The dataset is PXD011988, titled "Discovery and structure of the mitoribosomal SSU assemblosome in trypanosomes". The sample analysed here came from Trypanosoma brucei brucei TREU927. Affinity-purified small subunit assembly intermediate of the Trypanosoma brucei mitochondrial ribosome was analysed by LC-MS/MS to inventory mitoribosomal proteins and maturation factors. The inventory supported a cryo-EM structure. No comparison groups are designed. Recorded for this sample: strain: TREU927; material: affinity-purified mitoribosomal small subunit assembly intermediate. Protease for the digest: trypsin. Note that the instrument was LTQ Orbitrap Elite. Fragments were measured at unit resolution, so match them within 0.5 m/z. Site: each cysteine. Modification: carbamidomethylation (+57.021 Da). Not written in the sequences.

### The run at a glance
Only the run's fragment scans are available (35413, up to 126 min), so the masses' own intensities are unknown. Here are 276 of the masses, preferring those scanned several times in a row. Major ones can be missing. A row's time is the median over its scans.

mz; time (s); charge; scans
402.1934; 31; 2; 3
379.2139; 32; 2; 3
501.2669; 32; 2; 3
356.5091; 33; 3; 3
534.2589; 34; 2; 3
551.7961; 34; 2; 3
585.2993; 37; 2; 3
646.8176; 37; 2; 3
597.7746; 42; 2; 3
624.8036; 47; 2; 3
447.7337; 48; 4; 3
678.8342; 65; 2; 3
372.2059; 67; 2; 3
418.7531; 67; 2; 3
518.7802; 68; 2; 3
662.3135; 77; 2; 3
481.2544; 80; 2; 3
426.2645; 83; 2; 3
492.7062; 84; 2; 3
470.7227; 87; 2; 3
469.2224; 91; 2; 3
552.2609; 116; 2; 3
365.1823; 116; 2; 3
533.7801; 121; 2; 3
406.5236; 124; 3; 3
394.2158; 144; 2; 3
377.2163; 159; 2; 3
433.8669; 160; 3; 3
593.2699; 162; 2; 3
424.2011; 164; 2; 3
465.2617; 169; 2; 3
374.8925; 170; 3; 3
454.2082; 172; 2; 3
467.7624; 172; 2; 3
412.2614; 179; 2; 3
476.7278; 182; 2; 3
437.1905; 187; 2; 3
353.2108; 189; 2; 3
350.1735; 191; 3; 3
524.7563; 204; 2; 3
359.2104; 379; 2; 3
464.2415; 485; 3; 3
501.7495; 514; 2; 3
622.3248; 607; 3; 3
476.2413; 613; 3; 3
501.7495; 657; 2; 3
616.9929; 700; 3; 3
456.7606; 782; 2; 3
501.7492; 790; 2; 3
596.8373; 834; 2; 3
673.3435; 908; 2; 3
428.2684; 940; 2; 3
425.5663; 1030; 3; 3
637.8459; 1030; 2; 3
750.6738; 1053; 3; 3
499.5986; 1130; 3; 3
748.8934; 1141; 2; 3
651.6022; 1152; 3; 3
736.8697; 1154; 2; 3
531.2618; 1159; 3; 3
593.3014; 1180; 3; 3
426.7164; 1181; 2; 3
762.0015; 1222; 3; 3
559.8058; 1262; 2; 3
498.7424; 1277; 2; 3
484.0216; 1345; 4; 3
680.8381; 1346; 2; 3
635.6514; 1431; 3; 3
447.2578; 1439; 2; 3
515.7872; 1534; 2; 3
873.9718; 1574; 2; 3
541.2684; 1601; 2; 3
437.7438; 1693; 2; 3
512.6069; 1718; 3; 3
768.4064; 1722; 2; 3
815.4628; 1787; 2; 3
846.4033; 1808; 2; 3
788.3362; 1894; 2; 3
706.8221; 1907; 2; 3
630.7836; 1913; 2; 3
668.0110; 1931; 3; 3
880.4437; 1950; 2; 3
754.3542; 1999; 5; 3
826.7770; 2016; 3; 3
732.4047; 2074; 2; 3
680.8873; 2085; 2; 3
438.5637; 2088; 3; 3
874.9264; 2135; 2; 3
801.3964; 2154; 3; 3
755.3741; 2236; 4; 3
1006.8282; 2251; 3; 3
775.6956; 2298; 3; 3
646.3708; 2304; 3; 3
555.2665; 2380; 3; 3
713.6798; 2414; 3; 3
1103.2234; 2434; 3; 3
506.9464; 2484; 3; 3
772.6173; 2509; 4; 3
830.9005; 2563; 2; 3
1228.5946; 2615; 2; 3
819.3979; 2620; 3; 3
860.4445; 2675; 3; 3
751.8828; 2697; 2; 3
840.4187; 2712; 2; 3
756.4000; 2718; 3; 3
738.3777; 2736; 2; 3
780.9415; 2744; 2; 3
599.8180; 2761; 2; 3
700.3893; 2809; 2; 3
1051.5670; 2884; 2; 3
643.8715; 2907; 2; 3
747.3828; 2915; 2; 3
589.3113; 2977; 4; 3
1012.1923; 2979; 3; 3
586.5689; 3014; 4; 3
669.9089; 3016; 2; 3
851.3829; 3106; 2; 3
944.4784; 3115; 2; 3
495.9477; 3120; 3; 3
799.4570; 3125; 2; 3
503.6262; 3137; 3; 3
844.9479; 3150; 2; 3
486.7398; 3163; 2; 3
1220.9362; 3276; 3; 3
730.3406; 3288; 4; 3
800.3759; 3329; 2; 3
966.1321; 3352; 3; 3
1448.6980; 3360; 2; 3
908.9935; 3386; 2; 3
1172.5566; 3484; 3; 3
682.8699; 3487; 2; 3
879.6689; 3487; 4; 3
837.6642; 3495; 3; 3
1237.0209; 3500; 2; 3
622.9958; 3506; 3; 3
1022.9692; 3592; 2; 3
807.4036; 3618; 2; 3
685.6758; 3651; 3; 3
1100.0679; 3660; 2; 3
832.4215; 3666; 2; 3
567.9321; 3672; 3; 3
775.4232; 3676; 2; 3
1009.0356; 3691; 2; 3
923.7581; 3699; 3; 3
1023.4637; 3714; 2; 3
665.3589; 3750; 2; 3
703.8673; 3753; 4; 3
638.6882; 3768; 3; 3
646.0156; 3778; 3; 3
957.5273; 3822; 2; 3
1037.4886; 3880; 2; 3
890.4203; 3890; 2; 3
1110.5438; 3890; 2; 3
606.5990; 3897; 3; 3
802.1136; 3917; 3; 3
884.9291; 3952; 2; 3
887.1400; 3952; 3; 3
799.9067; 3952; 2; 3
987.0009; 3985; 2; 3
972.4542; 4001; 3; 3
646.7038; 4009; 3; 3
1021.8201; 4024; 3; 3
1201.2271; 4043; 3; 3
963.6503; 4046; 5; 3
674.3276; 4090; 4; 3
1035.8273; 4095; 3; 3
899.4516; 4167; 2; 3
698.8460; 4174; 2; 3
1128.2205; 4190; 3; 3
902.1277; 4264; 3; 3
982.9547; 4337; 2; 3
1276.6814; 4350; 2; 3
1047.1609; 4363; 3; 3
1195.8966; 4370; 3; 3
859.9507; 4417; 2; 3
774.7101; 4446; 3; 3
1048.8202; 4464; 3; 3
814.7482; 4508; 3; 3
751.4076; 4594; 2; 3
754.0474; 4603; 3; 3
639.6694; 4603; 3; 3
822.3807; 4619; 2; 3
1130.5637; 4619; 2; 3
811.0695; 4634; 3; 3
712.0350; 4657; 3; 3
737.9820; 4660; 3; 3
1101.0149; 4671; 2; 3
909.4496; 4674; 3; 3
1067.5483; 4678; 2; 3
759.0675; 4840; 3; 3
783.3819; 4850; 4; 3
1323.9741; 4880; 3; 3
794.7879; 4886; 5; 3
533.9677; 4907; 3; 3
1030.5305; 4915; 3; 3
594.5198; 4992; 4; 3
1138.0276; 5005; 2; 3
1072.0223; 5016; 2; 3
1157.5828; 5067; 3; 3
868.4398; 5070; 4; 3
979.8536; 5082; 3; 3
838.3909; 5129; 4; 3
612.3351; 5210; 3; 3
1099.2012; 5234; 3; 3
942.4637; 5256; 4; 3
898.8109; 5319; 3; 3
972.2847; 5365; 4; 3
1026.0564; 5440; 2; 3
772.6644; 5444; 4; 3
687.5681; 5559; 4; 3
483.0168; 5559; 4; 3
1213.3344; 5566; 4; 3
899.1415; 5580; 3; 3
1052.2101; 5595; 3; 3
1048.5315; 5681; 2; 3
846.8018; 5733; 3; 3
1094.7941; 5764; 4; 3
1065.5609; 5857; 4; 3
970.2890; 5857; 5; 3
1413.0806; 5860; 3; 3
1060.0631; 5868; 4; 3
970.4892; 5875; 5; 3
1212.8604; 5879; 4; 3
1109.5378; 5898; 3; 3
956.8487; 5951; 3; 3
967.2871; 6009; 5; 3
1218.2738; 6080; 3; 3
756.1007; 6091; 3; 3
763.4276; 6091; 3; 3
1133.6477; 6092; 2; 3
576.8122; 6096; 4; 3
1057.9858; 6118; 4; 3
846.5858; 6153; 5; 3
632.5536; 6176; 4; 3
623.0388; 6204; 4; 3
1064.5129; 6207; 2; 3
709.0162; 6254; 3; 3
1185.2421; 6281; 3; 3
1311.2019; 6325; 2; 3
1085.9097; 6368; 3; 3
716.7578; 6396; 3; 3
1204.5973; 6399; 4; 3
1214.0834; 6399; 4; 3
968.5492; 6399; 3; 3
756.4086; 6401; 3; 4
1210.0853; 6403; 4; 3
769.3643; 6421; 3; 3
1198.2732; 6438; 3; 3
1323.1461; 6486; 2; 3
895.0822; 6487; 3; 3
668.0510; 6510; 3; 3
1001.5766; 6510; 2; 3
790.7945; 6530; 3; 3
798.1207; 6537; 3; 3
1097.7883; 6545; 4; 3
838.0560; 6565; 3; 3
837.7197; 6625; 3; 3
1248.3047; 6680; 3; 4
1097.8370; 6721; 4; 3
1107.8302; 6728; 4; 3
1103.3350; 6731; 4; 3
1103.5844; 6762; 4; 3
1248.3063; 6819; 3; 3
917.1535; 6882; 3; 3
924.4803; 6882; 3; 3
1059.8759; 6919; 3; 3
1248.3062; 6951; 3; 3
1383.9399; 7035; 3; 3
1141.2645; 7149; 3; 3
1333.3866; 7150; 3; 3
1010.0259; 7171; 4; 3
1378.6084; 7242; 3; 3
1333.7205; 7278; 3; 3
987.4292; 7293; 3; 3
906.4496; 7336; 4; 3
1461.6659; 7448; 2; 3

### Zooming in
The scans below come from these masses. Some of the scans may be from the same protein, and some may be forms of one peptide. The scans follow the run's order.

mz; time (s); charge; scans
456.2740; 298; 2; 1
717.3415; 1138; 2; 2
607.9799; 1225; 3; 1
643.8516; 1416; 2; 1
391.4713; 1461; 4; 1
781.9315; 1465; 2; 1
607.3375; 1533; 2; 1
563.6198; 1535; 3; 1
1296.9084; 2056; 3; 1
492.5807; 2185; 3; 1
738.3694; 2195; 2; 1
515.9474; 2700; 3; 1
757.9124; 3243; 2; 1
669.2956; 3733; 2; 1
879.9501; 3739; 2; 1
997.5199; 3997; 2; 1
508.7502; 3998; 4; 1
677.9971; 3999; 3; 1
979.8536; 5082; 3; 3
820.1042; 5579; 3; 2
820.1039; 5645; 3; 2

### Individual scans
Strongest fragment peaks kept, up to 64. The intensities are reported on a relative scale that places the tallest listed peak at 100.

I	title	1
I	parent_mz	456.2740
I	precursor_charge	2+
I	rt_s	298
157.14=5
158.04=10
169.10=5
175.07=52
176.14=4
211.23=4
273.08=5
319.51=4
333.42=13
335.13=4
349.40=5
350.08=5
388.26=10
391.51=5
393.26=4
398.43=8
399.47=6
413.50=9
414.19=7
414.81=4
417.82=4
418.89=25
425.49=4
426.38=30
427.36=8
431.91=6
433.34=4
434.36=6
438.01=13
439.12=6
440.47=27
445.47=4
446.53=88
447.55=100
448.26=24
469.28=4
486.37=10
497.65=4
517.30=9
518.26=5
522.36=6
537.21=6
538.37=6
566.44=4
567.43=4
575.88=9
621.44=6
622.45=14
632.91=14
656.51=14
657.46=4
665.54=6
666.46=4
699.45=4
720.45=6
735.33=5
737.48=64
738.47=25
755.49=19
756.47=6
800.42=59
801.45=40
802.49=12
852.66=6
Ion assignments:
  175.07 y1 +R
  486.37 y4 +PVD
  656.51 y6 +AV
  755.49 y7 +V
  426.38 b4
  622.45 b6 +PV
  737.48 b7 +D
  157.14 y1-H2O
  158.04 y1-NH3
  273.08 y2-NH3
  469.28 y4-NH3
  720.45 b7-NH3
  447.55 prec-H2O(2+)
  427.36 b4+i
  657.46 y6+i
  738.47 b7+i
  756.47 y7+i
Peptide call: RVAVPVDR
P(correct): 0.99
From: Uncharacterized protein (Tb05.45E22.350, Q57Z41)

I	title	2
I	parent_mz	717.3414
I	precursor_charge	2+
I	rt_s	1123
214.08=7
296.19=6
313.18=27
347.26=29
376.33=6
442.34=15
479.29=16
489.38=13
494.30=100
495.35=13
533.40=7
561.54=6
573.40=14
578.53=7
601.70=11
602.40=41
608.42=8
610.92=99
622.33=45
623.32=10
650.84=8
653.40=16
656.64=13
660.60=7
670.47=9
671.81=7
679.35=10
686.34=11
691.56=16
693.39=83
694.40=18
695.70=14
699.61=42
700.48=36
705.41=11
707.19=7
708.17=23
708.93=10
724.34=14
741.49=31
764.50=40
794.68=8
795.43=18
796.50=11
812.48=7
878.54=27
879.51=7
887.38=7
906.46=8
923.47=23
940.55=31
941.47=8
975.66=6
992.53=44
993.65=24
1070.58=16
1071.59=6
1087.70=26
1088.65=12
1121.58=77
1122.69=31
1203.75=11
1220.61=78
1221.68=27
Ion assignments:
  347.26 y3 +GDR
  494.30 y4 +F
  622.33 y5 +Q
  693.39 y6 +A
  764.50 y7 +A
  878.54 y8 +N
  992.53 y9 +N
  1121.58 y10 +E
  561.54 y10(2+)
  1220.61 y11 +V
  610.92 y11(2+)
  660.60 y12(2+) +V
  214.08 b2 +NV
  313.18 b3 +V
  442.34 b4 +E
  670.47 b6 +NN
  741.49 b7 +A
  812.48 b8 +A
  940.55 b9 +Q
  1087.70 b10 +F
  296.19 b3-NH3
  653.40 b6-NH3
  724.34 b7-NH3
  795.43 b8-NH3
  923.47 b9-NH3
  1070.58 b10-NH3
  495.35 y4+i
  623.32 y5+i
  694.40 y6+i
  796.50 b8-NH3+i
  879.51 y8+i
  941.47 b9+i
  993.65 y9+i
  1071.59 b10-NH3+i
  1088.65 b10+i
  1122.69 y10+i
  1221.68 y11+i
Peptide call: NVVENNAAQFGDR
P(correct): 0.99
From: Uncharacterized protein (Tb05.45E22.350, Q57Z41)

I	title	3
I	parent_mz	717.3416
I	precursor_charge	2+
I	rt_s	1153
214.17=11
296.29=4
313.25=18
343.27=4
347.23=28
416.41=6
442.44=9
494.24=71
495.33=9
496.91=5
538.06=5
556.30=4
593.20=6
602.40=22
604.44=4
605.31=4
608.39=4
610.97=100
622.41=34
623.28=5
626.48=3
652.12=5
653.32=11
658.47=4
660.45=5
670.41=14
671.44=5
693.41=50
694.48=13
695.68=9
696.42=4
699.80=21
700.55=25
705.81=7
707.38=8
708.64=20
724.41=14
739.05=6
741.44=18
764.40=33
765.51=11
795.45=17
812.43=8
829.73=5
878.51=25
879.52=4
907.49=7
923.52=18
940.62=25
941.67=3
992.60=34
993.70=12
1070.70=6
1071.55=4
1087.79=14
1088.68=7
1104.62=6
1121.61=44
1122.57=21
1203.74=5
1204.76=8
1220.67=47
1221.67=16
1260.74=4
Same precursor as scan 2. Shared peaks include that scan's y6, y7, y8, y9, y10, y11, y11(2+) and y12(2+).
Ion assignments:
  347.23 y3 +GDR
  494.24 y4 +F
  622.41 y5 +Q
  693.41 y6 +A
  764.40 y7 +A
  878.51 y8 +N
  992.60 y9 +N
  496.91 y9(2+)
  1121.61 y10 +E
  1220.67 y11 +V
  610.97 y11(2+)
  660.45 y12(2+) +V
  214.17 b2 +NV
  313.25 b3 +V
  442.44 b4 +E
  556.30 b5 +N
  670.41 b6 +N
  741.44 b7 +A
  812.43 b8 +A
  940.62 b9 +Q
  604.44 y5-H2O
  1104.62 y10-NH3
  296.29 b3-NH3
  653.32 b6-NH3
  724.41 b7-NH3
  795.45 b8-NH3
  923.52 b9-NH3
  1070.70 b10-NH3
  708.64 prec-H2O(2+)
  495.33 y4+i
  623.28 y5+i
  671.44 b6+i
  694.48 y6+i
  765.51 y7+i
  879.52 y8+i
  941.67 b9+i
  993.70 y9+i
  1071.55 b10-NH3+i
  1122.57 y10+i
  1221.67 y11+i
Peptide call: NVVENNAAQFGDR
P(correct): 0.99
From: Uncharacterized protein (Tb05.45E22.350, Q57Z41)

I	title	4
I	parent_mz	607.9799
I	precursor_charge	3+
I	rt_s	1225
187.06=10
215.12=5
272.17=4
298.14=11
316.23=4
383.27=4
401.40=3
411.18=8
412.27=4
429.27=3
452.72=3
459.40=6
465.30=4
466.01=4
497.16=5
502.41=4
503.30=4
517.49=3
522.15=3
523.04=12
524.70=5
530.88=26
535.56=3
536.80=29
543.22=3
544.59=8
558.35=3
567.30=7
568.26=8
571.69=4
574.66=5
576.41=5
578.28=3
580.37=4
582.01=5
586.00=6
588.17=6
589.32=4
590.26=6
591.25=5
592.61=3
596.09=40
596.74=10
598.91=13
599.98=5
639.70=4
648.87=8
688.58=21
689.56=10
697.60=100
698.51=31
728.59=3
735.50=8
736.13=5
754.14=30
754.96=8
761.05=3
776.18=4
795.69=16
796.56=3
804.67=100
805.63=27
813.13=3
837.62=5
Ion assignments:
  523.04 y9(2+)
  580.37 y10(2+) +D
  648.87 y11(2+) +H
  697.60 y12(2+) +P
  754.14 y13(2+) +L
  804.67 y14(2+) +T
  536.80 y14(3+)
  215.12 b2 +TL
  316.23 b3 +T
  429.27 b4 +L
  688.58 y12-H2O(2+)
  298.14 b3-H2O
  187.06 a2
Peptide call: TLTLPHDSMHTATIQR
P(correct): 0.99
From: Uncharacterized protein (Tb06.3D8.320, Q583U2)

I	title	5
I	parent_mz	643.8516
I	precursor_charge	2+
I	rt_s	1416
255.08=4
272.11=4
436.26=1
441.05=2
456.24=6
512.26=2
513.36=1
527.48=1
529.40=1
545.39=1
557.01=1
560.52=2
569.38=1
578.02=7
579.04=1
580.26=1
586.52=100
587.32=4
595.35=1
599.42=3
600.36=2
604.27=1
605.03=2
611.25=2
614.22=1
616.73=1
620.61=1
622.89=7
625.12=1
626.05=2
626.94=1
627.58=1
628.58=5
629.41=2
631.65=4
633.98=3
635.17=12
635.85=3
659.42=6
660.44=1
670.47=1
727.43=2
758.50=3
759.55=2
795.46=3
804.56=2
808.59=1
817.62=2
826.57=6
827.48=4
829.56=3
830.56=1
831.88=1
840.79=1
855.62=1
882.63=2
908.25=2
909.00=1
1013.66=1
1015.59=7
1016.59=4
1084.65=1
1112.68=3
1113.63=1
Ion assignments:
  659.42 y6
  758.50 y7 +V
  829.56 y8 +A
  1015.59 y9 +W
  586.52 y10(2+) +R
  272.11 b2 +DR
  727.43 b6
  1112.68 b10
  255.08 b2-NH3
  635.17 prec-H2O(2+)
  660.44 y6+i
  759.55 y7+i
  830.56 y8+i
  1016.59 y9+i
  1113.63 b10+i
Peptide call: DRWAVVQASVR
P(correct): 0.99
From: Uncharacterized protein (Tb06.3D8.320, Q583U2)

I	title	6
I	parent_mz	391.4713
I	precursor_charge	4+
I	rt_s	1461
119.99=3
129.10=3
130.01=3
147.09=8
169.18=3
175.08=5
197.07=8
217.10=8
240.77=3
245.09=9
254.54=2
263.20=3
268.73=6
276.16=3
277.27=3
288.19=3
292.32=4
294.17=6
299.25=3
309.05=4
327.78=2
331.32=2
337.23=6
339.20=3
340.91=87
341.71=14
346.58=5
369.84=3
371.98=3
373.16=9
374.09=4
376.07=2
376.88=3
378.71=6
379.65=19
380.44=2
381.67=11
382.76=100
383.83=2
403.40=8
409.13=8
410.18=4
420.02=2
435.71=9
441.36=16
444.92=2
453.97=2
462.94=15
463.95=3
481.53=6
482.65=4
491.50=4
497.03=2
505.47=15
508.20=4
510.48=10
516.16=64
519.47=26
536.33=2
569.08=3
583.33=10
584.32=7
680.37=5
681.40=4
Ion assignments:
  175.08 y1 +R
  288.19 y2 +L
  536.33 y4 +FT
  462.94 y7(2+) +HNH
  519.47 y8(2+) +L
  403.40 y10(3+) +AV
  441.36 y11(3+) +N
  510.48 y8-H2O(2+)
  409.13 b4-H2O
  505.47 b9-H2O(2+)
  379.65 y9(3+) or b7-H2O(2+)
  119.99 immonium F
Peptide call: QLNAVLHNHFTLR
P(correct): 0.90
From: Uncharacterized protein (Tb05.45E22.350, Q57Z41)

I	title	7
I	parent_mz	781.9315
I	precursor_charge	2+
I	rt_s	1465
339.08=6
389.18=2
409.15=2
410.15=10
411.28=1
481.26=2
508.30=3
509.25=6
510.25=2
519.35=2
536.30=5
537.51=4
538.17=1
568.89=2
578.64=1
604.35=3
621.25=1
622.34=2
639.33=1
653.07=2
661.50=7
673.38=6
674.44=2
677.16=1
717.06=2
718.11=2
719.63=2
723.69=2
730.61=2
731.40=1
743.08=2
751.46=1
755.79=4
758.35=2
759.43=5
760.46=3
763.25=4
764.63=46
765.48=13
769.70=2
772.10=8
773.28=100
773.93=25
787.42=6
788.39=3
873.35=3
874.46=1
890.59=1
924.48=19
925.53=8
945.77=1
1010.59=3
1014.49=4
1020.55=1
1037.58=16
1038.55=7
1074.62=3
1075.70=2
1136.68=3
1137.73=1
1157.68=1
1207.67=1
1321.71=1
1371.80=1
Ion assignments:
  389.18 y3 +TLR
  536.30 y4 +F
  673.38 y5 +H
  787.42 y6 +N
  924.48 y7 +H
  1037.58 y8 +L
  1136.68 y9 +V
  568.89 y9(2+)
  604.35 y10(2+) +A
  661.50 y11(2+) +N
  718.11 y12(2+) +L
  339.08 b3-NH3
  410.15 b4-NH3
  508.30 b5-H2O
  509.25 b5-NH3
  622.34 b6-NH3
  759.43 b7-NH3
  1010.59 b9-NH3
  773.28 prec-H2O(2+)
  411.28 b4-NH3+i
  510.25 b5-NH3+i
  674.44 y5+i
  760.46 b7-NH3+i
  788.39 y6+i
  925.53 y7+i
  1038.55 y8+i
  1137.73 y9+i
Peptide call: QLNAVLHNHFTLR
P(correct): 0.99
From: Uncharacterized protein (Tb05.45E22.350, Q57Z41)

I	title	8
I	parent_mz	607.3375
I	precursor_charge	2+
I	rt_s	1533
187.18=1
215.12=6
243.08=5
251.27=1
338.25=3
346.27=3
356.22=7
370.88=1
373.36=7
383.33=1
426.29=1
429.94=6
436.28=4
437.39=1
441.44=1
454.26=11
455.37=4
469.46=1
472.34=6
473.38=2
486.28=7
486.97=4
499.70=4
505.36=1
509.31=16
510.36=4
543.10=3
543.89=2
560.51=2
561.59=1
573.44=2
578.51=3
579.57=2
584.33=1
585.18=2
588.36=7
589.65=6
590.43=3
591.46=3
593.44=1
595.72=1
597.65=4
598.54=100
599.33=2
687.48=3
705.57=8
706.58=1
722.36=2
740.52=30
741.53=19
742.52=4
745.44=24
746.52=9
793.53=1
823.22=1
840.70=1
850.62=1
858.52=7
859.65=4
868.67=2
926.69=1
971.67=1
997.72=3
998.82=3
Ion assignments:
  346.27 y3 +GNR
  509.31 y4 +Y
  745.44 y6 +HV
  373.36 y6(2+)
  858.52 y7 +L
  429.94 y7(2+)
  486.28 y8(2+) +L
  543.10 y9(2+) +L
  243.08 b2 +EL
  356.22 b3 +L
  705.57 b6 +LHV
  338.25 b3-H2O
  588.36 b5-H2O
  687.48 b6-H2O
  454.26 b8-H2O(2+)
  215.12 a2
  578.51 a5
  598.54 prec-H2O(2+)
  510.36 y4+i
  706.58 b6+i
  746.52 y6+i
  859.65 y7+i
Peptide call: ELLLHVYGNR
P(correct): 0.99
From: Uncharacterized protein (Tb05.45E22.350, Q57Z41)

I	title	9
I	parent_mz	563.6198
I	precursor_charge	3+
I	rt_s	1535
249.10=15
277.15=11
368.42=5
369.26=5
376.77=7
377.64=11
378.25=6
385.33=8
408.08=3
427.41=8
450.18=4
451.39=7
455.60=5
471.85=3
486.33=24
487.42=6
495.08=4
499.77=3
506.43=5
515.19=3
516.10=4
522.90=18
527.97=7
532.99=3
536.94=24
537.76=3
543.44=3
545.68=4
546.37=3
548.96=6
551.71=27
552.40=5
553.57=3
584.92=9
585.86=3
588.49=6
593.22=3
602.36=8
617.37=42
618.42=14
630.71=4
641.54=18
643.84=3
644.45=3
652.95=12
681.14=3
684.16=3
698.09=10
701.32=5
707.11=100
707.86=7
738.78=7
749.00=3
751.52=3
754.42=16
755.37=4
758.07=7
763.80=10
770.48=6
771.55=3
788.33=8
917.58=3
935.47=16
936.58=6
Ion assignments:
  385.33 y3 +PLR
  486.33 y4 +T
  617.37 y5 +M
  754.42 y6 +H
  451.39 y7(2+) +F
  543.44 b5
  788.33 b8 +GTS
  935.47 b9 +F
  536.94 b10(2+) +H
  602.36 b11(2+) +M
  652.95 b12(2+) +T
  487.42 y4+i
  618.42 y5+i
  755.37 y6+i
  936.58 b9+i
Peptide call: GRDTLGTSFHMTPLR
P(correct): 0.99
From: Uncharacterized protein (Tb05.45E22.350, Q57Z41)

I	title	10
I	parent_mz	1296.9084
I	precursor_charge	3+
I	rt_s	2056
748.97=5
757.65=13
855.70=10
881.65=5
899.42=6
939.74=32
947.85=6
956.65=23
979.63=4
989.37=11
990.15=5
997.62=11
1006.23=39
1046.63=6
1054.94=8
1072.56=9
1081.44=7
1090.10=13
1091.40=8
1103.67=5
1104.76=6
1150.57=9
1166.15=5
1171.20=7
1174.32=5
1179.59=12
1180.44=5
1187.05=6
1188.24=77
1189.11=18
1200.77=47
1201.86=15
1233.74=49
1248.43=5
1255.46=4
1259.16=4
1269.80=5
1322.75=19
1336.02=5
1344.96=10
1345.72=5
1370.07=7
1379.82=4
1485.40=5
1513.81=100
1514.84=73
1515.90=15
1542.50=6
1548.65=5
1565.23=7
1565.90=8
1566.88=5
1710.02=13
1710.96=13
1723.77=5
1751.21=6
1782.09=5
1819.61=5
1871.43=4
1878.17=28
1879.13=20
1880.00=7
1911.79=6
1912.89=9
Ion assignments:
  1103.67 y10
  1200.77 y11 +P
  1513.81 y14 +PES
  757.65 y14(2+)
  1710.02 y16 +PV
  855.70 y16(2+)
  1878.17 y18 +PA
  939.74 y18(2+)
  989.37 y19(2+) +V
  1046.63 y20(2+) +D
  1255.46 y24(2+)
  1370.07 y27(2+) +GDG
  1150.57 b11
  1322.75 b13 +GD
  1379.82 b14 +G
  1565.90 b16 +SV
  1911.79 b19 +CAD
  956.65 b19(2+)
  1006.23 b20(2+) +V
  1090.10 b22(2+) +PA
  1188.24 b24(2+) +PV
  1344.96 b27(2+) +PES
  1485.40 b30(2+) +PPS
  1542.50 b31(2+) +N
  1871.43 b37(2+)
  1269.80 y12-H2O
  1548.65 b16-NH3
  1201.86 y11+i
  1514.84 y14+i
  1566.88 b16+i
  1710.96 y16+i
  1879.13 y18+i
Peptide call: NHHSADVCGGDGDGSVCADVPAPVPESPPSNSSEIIEK via the M+1 peak
P(correct): 0.50
Next best: NHHSADVCGGDGDGSVCADVPAPVPESPPSN[Deamidated]SSEIIEK - 0.10; N[Deamidated]HHSADVCGGDGDGSVCADVPAPVPESPPSNSSEIIEK - 0.10
From: Uncharacterized protein (Tb06.3D8.320, Q583U2), if the peptide is right

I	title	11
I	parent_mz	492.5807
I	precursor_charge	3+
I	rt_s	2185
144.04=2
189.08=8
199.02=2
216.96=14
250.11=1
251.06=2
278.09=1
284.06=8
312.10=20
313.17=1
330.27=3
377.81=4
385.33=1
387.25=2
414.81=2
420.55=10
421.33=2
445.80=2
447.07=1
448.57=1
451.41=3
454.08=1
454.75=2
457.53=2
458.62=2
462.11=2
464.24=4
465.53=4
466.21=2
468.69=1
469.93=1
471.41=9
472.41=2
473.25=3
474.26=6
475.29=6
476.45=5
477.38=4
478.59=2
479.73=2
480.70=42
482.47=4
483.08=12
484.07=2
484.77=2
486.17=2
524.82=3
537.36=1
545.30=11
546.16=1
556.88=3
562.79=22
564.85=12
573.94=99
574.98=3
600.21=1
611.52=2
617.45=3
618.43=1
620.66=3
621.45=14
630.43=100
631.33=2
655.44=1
Compared with scan 9, this peptide measures about 213.12 Da lighter. Recurring here: that scan's y5 and y7(2+). Shifted by that mass: that scan's b5 to 330.27 (b3 here).
Ion assignments:
  617.45 y5
  377.81 y6(2+) +H
  451.41 y7(2+) +F
  545.30 y9(2+) +TS
  573.94 y10(2+) +G
  630.43 y11(2+) +L
  216.96 b2 +DT
  330.27 b3 +L
  387.25 b4 +G
  564.85 y10-H2O(2+)
  621.45 y11-H2O(2+)
  312.10 b3-H2O
  189.08 a2
  618.43 y5+i
Peptide call: DTLGTSFHMTPLR
P(correct): 0.99
From: Uncharacterized protein (Tb05.45E22.350, Q57Z41)

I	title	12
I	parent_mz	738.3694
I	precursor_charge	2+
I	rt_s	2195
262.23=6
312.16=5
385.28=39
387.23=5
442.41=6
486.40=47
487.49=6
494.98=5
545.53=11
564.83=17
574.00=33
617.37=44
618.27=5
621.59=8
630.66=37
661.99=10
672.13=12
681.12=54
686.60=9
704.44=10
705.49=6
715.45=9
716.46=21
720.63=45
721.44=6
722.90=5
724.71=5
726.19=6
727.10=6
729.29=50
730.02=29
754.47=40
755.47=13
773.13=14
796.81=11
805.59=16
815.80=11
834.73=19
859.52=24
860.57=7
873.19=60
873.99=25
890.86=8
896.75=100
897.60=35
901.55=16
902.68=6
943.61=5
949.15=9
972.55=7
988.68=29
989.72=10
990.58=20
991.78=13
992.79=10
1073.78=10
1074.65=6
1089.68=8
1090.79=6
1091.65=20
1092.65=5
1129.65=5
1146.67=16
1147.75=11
Same neutral mass as scan 11, at another charge and at about the same time. Recurring here: scan 11's b4, y5, y9(2+), y10(2+) and y11(2+).
Ion assignments:
  385.28 y3 +PLR
  486.40 y4 +T
  617.37 y5 +M
  754.47 y6 +H
  901.55 y7 +F
  988.68 y8 +S
  494.98 y8(2+)
  1089.68 y9 +T
  545.53 y9(2+)
  1146.67 y10 +G
  574.00 y10(2+)
  630.66 y11(2+) +L
  681.12 y12(2+) +T
  387.23 b4
  859.52 b8
  990.58 b9 +M
  1091.65 b10 +T
  442.41 y7-H2O(2+)
  1129.65 y10-NH3
  621.59 y11-H2O(2+)
  672.13 y12-H2O(2+)
  312.16 b3-H2O
  704.44 b7-H2O
  972.55 b9-H2O
  729.29 prec-H2O(2+)
  487.49 y4+i
  618.27 y5+i
  755.47 y6+i
  860.57 b8+i
  902.68 y7+i
  989.72 y8+i
  991.78 b9+i
  1090.79 y9+i
  1092.65 b10+i
  1147.75 y10+i
Peptide call: DTLGTSFHMTPLR
P(correct): 0.99
From: Uncharacterized protein (Tb05.45E22.350, Q57Z41)

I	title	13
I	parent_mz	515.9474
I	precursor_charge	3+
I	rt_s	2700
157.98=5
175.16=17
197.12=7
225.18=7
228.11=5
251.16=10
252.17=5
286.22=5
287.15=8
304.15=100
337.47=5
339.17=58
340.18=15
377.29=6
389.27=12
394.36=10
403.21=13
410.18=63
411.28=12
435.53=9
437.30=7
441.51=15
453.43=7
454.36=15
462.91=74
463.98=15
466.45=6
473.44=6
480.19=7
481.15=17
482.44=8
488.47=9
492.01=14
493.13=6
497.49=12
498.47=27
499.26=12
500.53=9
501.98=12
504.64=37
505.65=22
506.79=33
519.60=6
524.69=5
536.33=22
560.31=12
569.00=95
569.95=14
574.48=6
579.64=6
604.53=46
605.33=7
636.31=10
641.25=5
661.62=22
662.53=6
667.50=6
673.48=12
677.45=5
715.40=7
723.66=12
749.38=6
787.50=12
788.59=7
Compared with scan 7, this peptide measures about 17.03 Da lighter. The peaks in common include scan 7's y3, y4, y5, y6, y9(2+), y10(2+) and y11(2+).
Ion assignments:
  175.16 y1 +R
  389.27 y3 +TL
  536.33 y4 +F
  673.48 y5 +H
  787.50 y6 +N
  394.36 y6(2+)
  462.91 y7(2+) +H
  569.00 y9(2+) +VL
  604.53 y10(2+) +A
  661.62 y11(2+) +N
  441.51 y11(3+)
  225.18 b2 +[Gln->pyro-Glu]-QL
  339.17 b3 +N
  410.18 b4 +A
  437.30 b8(2+)
  197.12 a2
  411.28 b4+i
  788.59 y6+i
Peptide call: [Gln->pyro-Glu]-QLNAVLHNHFTLR
P(correct): 0.99
From: Uncharacterized protein (Tb05.45E22.350, Q57Z41)

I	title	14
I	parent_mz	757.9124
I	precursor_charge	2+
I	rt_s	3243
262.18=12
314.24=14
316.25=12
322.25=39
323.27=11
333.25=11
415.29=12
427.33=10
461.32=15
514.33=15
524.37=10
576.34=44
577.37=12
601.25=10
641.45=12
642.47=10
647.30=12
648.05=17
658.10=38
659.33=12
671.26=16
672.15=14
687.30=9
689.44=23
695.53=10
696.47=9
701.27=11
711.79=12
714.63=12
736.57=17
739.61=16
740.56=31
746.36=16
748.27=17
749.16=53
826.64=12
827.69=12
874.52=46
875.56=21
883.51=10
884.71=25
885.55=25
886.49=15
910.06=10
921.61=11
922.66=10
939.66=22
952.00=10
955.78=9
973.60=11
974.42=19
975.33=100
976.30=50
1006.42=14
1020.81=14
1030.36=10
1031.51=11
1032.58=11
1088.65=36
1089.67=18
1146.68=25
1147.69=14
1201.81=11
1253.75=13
Ion assignments:
  262.18 y2 +SR
  333.25 y3 +A
  461.32 y4 +Q
  576.34 y5 +D
  689.44 y6 +L
  874.52 y8 +NA
  973.60 y9 +V
  1088.65 y10 +D
  1201.81 y11 +L
  658.10 y12(2+) +L
  714.63 y13(2+) +L
  314.24 b3 +SLL
  427.33 b4 +L
  641.45 b6 +DV
  826.64 b8 +NA
  939.66 b9 +L
  1253.75 b12 +DQA
  316.25 y3-NH3
  524.37 b5-H2O
  921.61 b9-H2O
  514.33 a5
  749.16 prec-H2O(2+)
  577.37 y5+i
  875.56 y8+i
  1089.67 y10+i
Peptide call: SLLLDVNALDQASR
P(correct): 0.99
From: Uncharacterized protein (Tb06.3D8.320, Q583U2)

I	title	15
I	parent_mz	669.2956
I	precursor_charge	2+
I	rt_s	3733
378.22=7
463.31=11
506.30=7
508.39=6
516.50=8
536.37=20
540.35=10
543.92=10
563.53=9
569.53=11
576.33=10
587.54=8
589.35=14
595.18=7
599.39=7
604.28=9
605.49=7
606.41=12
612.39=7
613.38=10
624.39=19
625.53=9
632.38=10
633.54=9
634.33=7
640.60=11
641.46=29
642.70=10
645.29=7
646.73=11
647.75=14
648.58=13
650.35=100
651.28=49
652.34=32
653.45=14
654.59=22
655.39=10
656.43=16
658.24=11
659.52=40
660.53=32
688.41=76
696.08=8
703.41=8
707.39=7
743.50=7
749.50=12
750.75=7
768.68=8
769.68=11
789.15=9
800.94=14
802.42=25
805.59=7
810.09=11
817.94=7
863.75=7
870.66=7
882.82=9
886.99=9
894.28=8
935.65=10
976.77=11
Ion assignments:
  536.37 y5
  650.35 y6 +N
  749.50 y7 +V
  935.65 y8 +W
  589.35 b5
  688.41 b6 +V
  802.42 b7 +N
  632.38 y6-H2O
  651.28 y6+i
Peptide call: AEMAWVNPDGTF
P(correct): 0.90
From: Uncharacterized protein (Tb06.3D8.320, Q583U2)

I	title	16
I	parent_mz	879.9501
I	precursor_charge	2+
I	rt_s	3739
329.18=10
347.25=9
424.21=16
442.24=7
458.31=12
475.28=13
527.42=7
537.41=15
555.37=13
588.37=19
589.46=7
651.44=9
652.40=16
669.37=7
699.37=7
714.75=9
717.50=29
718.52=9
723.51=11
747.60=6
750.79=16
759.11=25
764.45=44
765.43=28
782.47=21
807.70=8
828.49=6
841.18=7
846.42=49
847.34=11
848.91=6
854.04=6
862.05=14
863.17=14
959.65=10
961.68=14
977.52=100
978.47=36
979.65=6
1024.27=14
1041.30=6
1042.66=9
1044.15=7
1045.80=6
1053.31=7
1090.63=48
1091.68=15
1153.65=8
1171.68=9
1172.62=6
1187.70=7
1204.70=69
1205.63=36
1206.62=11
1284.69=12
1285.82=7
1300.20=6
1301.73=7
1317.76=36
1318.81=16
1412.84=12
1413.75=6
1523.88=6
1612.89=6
Ion assignments:
  347.25 y3 +EAK
  475.28 y4 +Q
  588.37 y5 +L
  717.50 y6 +E
  846.42 y7 +E
  977.52 y8 +M
  1090.63 y9 +I
  1204.70 y10 +N
  1317.76 y11 +L
  723.51 y12(2+) +Q
  759.11 y13(2+) +A
  442.24 b4
  555.37 b5 +L
  669.37 b6 +N
  782.47 b7 +I
  1042.66 b9 +ME
  1171.68 b10 +E
  1284.69 b11 +L
  1412.84 b12 +Q
  329.18 y3-H2O
  458.31 y4-NH3
  699.37 y6-H2O
  828.49 y7-H2O
  1187.70 y10-NH3
  424.21 b4-H2O
  537.41 b5-H2O
  651.44 b6-H2O
  652.40 b6-NH3
  764.45 b7-H2O
  1153.65 b10-H2O
  1523.88 b13-H2O
  527.42 a5
  589.46 y5+i
  718.52 y6+i
  847.34 y7+i
  978.47 y8+i
  1091.68 y9+i
  1172.62 b10+i
  1205.63 y10+i
  1285.82 b11+i
  1318.81 y11+i
  1413.75 b12+i
Peptide call: ELAQLNIMEELQEAK
P(correct): 0.99
From: Uncharacterized protein (Tb06.3D8.320, Q583U2)

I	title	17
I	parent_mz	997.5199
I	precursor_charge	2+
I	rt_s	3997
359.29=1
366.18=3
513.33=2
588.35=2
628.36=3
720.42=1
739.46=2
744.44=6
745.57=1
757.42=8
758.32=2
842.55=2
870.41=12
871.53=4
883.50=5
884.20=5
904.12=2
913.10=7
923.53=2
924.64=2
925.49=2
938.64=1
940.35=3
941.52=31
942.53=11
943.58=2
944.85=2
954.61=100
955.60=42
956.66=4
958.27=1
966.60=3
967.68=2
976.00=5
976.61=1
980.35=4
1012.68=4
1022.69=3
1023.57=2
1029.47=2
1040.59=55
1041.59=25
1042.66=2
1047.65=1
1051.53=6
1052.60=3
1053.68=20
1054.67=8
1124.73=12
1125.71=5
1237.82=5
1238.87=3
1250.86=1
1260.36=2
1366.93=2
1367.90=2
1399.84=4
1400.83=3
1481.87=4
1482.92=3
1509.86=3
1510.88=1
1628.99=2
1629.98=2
Ion assignments:
  359.29 y3 +LAR
  588.35 y5 +ND
  744.44 y7 +GV
  954.61 y9 +PL
  1053.68 y10 +V
  1124.73 y11 +A
  1237.82 y12 +L
  1481.87 y14 +DE
  883.50 y16(2+) +HF
  366.18 b3 +DLH
  513.33 b4 +F
  628.36 b5 +D
  757.42 b6 +E
  870.41 b7 +L
  941.52 b8 +A
  1040.59 b9 +V
  923.53 b8-H2O
  1022.69 b9-H2O
  745.57 y7+i
  758.32 b6+i
  871.53 b7+i
  942.53 b8+i
  955.60 y9+i
  1041.59 b9+i
  1054.67 y10+i
  1125.71 y11+i
  1238.87 y12+i
  1482.92 y14+i
Peptide call: DLHFDELAVPLGVNDLAR
P(correct): 0.99
From: Uncharacterized protein (Tb05.45E22.350, Q57Z41)

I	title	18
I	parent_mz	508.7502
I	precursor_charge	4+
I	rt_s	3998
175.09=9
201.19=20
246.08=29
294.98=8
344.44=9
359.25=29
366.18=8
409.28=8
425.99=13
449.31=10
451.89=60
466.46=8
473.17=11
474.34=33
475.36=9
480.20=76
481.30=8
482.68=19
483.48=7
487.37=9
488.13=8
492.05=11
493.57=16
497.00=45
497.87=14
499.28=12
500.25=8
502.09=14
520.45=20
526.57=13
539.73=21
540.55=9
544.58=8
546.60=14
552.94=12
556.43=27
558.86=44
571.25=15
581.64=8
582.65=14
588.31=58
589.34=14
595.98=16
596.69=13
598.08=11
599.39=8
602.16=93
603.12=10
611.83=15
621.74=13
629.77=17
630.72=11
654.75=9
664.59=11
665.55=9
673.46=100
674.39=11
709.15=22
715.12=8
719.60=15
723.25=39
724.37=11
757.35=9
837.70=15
Ion assignments: none
Peptide call: unassigned

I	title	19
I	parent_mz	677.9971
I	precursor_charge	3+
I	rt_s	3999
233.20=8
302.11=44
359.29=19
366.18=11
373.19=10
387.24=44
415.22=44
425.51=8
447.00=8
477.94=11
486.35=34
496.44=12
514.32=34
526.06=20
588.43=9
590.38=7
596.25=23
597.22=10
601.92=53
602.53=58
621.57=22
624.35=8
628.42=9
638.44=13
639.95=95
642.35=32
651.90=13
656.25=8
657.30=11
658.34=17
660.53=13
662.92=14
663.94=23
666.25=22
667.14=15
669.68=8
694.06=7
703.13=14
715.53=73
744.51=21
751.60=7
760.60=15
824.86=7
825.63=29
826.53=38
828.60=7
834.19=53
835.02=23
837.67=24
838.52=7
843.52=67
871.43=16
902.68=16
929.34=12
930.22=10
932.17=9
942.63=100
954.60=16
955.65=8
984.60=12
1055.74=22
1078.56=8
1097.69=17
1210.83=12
Against scan 17, the neutral mass is about 37.94 Da heavier. Recurring here: scan 17's b3, b5, y3, y7 and y9. Shifted by that mass, divided by the ion's charge: scan 17's b9 to 1078.56, y16(2+) to 902.68.
Ion assignments:
  359.29 y3 +LAR
  744.51 y7
  954.60 y9 +PL
  477.94 y9(2+)
  703.13 y13(2+)
  760.60 y14(2+) +D
  834.19 y15(2+) +F
  902.68 y16(2+) +H
  601.92 y16(3+)
  639.95 y17(3+) +L
  366.18 b3 +DLH
  628.42 b5 +FD
  1078.56 b9
  837.67 b15(2+)
  929.34 b17(2+) +LA
  694.06 y13-H2O(2+)
  751.60 y14-H2O(2+)
  824.86 y15-H2O(2+)
  828.60 b15-H2O(2+)
  588.43 y5 or b10(2+)
  955.65 y9+i
Peptide call: DLHFDELAVPLGVNDLAR, carrying a calcium ion in place of two protons (+37.947 Da) at an undetermined site
P(correct): 0.90
From: Uncharacterized protein (Tb05.45E22.350, Q57Z41)

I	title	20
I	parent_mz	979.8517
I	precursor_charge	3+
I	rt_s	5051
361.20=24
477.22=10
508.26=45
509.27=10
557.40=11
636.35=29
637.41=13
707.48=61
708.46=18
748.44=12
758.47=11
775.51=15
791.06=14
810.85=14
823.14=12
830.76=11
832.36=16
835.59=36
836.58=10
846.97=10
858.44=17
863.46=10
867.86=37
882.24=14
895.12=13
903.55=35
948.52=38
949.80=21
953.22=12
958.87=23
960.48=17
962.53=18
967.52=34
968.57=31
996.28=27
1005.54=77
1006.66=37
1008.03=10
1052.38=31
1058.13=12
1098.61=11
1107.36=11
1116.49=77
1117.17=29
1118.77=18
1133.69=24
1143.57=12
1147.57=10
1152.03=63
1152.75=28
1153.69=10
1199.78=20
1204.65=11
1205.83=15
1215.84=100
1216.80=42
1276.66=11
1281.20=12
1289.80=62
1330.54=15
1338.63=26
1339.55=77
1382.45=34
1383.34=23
Ion assignments:
  361.20 y3 +VSR
  508.26 y4 +F
  636.35 y5 +Q
  707.48 y6 +A
  835.59 y7 +Q
  948.52 y8 +L
  1005.54 y9 +G
  1133.69 y10 +Q
  1204.65 y11 +A
  775.51 b14(2+)
  867.86 b16(2+) +LA
  1052.38 b20(2+)
  1116.49 b21(2+) +Q
  1152.03 b22(2+) +A
  1215.84 b23(2+) +Q
  1338.63 b25(2+) +FV
  1382.45 b26(2+) +S
  1098.61 y21-H2O(2+)
  823.14 b15-H2O(2+)
  858.44 b16-H2O(2+)
  509.27 y4+i
  637.41 y5+i
  708.46 y6+i
  836.58 y7+i
  1006.66 y9+i
Peptide call: TLQHFPPMNVAEAILAAQGLQAQFVSR
P(correct): 0.99
From: Uncharacterized protein (Tb05.45E22.350, Q57Z41)

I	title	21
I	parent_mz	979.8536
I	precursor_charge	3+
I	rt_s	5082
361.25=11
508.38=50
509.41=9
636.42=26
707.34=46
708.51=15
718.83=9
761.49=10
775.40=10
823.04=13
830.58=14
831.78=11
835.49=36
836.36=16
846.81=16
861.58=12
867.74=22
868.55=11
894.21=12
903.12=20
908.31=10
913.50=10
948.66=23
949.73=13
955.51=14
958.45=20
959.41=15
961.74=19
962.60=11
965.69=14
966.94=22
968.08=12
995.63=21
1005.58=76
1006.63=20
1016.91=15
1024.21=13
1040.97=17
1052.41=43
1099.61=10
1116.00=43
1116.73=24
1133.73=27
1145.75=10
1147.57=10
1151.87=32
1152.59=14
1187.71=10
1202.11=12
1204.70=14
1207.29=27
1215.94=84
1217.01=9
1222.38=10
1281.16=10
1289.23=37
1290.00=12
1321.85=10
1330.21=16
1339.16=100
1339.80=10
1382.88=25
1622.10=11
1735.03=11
Same precursor as scan 20. Recurring here: scan 20's y4, y5, y6, y7, y8, y9, y10 and y11.
Ion assignments:
  361.25 y3 +VSR
  508.38 y4 +F
  636.42 y5 +Q
  707.34 y6 +A
  835.49 y7 +Q
  948.66 y8 +L
  1005.58 y9 +G
  1133.73 y10 +Q
  1204.70 y11 +A
  718.83 b13(2+)
  775.40 b14(2+) +I
  867.74 b16(2+) +LA
  903.12 b17(2+) +A
  966.94 b18(2+) +Q
  995.63 b19(2+) +G
  1052.41 b20(2+) +L
  1116.00 b21(2+) +Q
  1151.87 b22(2+) +A
  1215.94 b23(2+) +Q
  1289.23 b24(2+) +F
  1339.16 b25(2+) +V
  1187.71 y11-NH3
  823.04 b15-H2O(2+)
  894.21 b17-H2O(2+)
  509.41 y4+i
  708.51 y6+i
  836.36 y7+i
  949.73 y8+i
  1006.63 y9+i
Peptide call: TLQHFPPMNVAEAILAAQGLQAQFVSR
P(correct): 0.99
From: Uncharacterized protein (Tb05.45E22.350, Q57Z41)

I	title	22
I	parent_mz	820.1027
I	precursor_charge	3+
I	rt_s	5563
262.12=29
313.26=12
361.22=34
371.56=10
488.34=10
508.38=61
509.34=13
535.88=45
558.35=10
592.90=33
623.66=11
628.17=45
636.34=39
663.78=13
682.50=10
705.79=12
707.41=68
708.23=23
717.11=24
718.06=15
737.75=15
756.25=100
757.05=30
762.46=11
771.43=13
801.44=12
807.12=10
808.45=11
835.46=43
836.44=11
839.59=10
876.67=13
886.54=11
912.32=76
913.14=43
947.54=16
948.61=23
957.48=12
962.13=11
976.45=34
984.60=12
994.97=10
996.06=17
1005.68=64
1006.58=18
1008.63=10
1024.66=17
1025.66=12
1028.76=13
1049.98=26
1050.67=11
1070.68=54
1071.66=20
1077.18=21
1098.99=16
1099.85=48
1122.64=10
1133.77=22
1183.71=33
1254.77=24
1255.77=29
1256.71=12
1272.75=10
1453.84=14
Compared with scan 20, the neutral mass is about 479.25 Da lighter. Shared peaks include that scan's y3, y4, y5, y6, y7, y8, y9 and y10. Moved by the same mass, divided by the ion's charge: that scan's b14(2+) to 535.88 (b10(2+) here), b16(2+) to 628.17 (b12(2+) here), b21(2+) to 876.67 (b17(2+) here), b22(2+) to 912.32 (b18(2+) here), b23(2+) to 976.45 (b19(2+) here).
Ion assignments:
  262.12 y2 +SR
  361.22 y3 +V
  508.38 y4 +F
  636.34 y5 +Q
  707.41 y6 +A
  835.46 y7 +Q
  948.61 y8 +L
  1005.68 y9 +G
  1133.77 y10 +Q
  886.54 b8
  957.48 b9 +A
  1070.68 b10 +I
  535.88 b10(2+)
  1183.71 b11 +L
  1254.77 b12 +A
  628.17 b12(2+)
  663.78 b13(2+) +A
  1453.84 b14 +Q
  756.25 b15(2+) +G
  876.67 b17(2+) +LQ
  912.32 b18(2+) +A
  976.45 b19(2+) +Q
  509.34 y4+i
  708.23 y6+i
  836.44 y7+i
  1006.58 y9+i
  1071.66 b10+i
Peptide call: FPPMNVAEAILAAQGLQAQFVSR
P(correct): 0.99
From: Uncharacterized protein (Tb05.45E22.350, Q57Z41)

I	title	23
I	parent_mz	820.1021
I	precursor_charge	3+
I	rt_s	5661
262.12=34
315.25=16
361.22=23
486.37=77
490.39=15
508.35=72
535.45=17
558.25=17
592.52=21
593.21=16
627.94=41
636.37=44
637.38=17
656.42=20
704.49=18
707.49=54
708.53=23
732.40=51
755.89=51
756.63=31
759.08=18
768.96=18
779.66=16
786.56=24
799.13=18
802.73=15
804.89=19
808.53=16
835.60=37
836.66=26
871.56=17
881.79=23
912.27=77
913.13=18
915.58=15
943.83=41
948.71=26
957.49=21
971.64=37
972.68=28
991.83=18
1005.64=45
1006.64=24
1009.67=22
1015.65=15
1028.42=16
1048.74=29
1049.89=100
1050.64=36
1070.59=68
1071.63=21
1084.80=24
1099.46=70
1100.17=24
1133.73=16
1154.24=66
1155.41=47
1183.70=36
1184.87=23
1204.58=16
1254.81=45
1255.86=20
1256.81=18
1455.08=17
The same precursor as scan 22, but 2 min later. Recurring here: that scan's y3, y4, y5, y6, y7, y8, y9 and y10.
Ion assignments:
  262.12 y2 +SR
  361.22 y3 +V
  508.35 y4 +F
  636.37 y5 +Q
  707.49 y6 +A
  835.60 y7 +Q
  948.71 y8 +L
  1005.64 y9 +G
  1133.73 y10 +Q
  1204.58 y11 +A
  957.49 b9
  1070.59 b10 +I
  1183.70 b11 +L
  592.52 b11(2+)
  1254.81 b12 +A
  627.94 b12(2+)
  755.89 b15(2+) +AQG
  912.27 b18(2+) +LQA
  1049.89 b20(2+) +QF
  1099.46 b21(2+) +V
  490.39 y4-H2O
  637.38 y5+i
  708.53 y6+i
  1006.64 y9+i
  1071.63 b10+i
  1184.87 b11+i
  1255.86 b12+i
Peptide call: FPPMNVAEAILAAQGLQAQFVSR
P(correct): 0.99
From: Uncharacterized protein (Tb05.45E22.350, Q57Z41)

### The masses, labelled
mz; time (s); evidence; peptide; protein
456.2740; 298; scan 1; RVAVPVDR; Tb05.45E22.350
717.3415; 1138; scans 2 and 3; NVVENNAAQFGDR; Tb05.45E22.350
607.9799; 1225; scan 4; TLTLPHDSMHTATIQR; Tb06.3D8.320
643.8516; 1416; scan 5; DRWAVVQASVR; Tb06.3D8.320
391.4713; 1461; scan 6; QLNAVLHNHFTLR; Tb05.45E22.350
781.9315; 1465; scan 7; QLNAVLHNHFTLR; Tb05.45E22.350
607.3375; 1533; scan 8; ELLLHVYGNR; Tb05.45E22.350
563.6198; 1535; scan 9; GRDTLGTSFHMTPLR; Tb05.45E22.350
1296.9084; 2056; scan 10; NHHSADVCGGDGDGSVCADVPAPVPESPPSNSSEIIEK via the M+1 peak (uncertain); Tb06.3D8.320, if the peptide is right
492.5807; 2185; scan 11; DTLGTSFHMTPLR; Tb05.45E22.350
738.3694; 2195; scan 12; DTLGTSFHMTPLR; Tb05.45E22.350
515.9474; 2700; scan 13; [Gln->pyro-Glu]-QLNAVLHNHFTLR; Tb05.45E22.350
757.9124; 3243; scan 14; SLLLDVNALDQASR; Tb06.3D8.320
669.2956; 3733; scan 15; AEMAWVNPDGTF; Tb06.3D8.320
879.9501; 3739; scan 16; ELAQLNIMEELQEAK; Tb06.3D8.320
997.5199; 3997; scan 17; DLHFDELAVPLGVNDLAR; Tb05.45E22.350
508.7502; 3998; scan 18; not assigned; -
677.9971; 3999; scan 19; DLHFDELAVPLGVNDLAR with a calcium ion in place of two protons (+37.947 Da) (unlocalised); Tb05.45E22.350
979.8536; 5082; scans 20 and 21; TLQHFPPMNVAEAILAAQGLQAQFVSR; Tb05.45E22.350
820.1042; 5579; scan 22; FPPMNVAEAILAAQGLQAQFVSR; Tb05.45E22.350
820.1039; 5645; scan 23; FPPMNVAEAILAAQGLQAQFVSR; Tb05.45E22.350

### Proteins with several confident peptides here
- Scans 1, 2, 3, 6, 7, 8, 9, 11, 12, 13, 17, 19, 20, 21, 22 and 23: 9 peptides of Uncharacterized protein (Tb05.45E22.350, Q57Z41). These scans cover residues 14-21, 33-45, 100-112, 117-134, 158-172, 200-209 and 225-251 of its 533 residues.
- Scans 4, 5, 14, 15 and 16: 5 peptides of Uncharacterized protein (Tb06.3D8.320, Q583U2). These scans cover residues 466-490, 515-530, 549-563 and 568-579 of its 579 residues. Scan 10 may belong here too.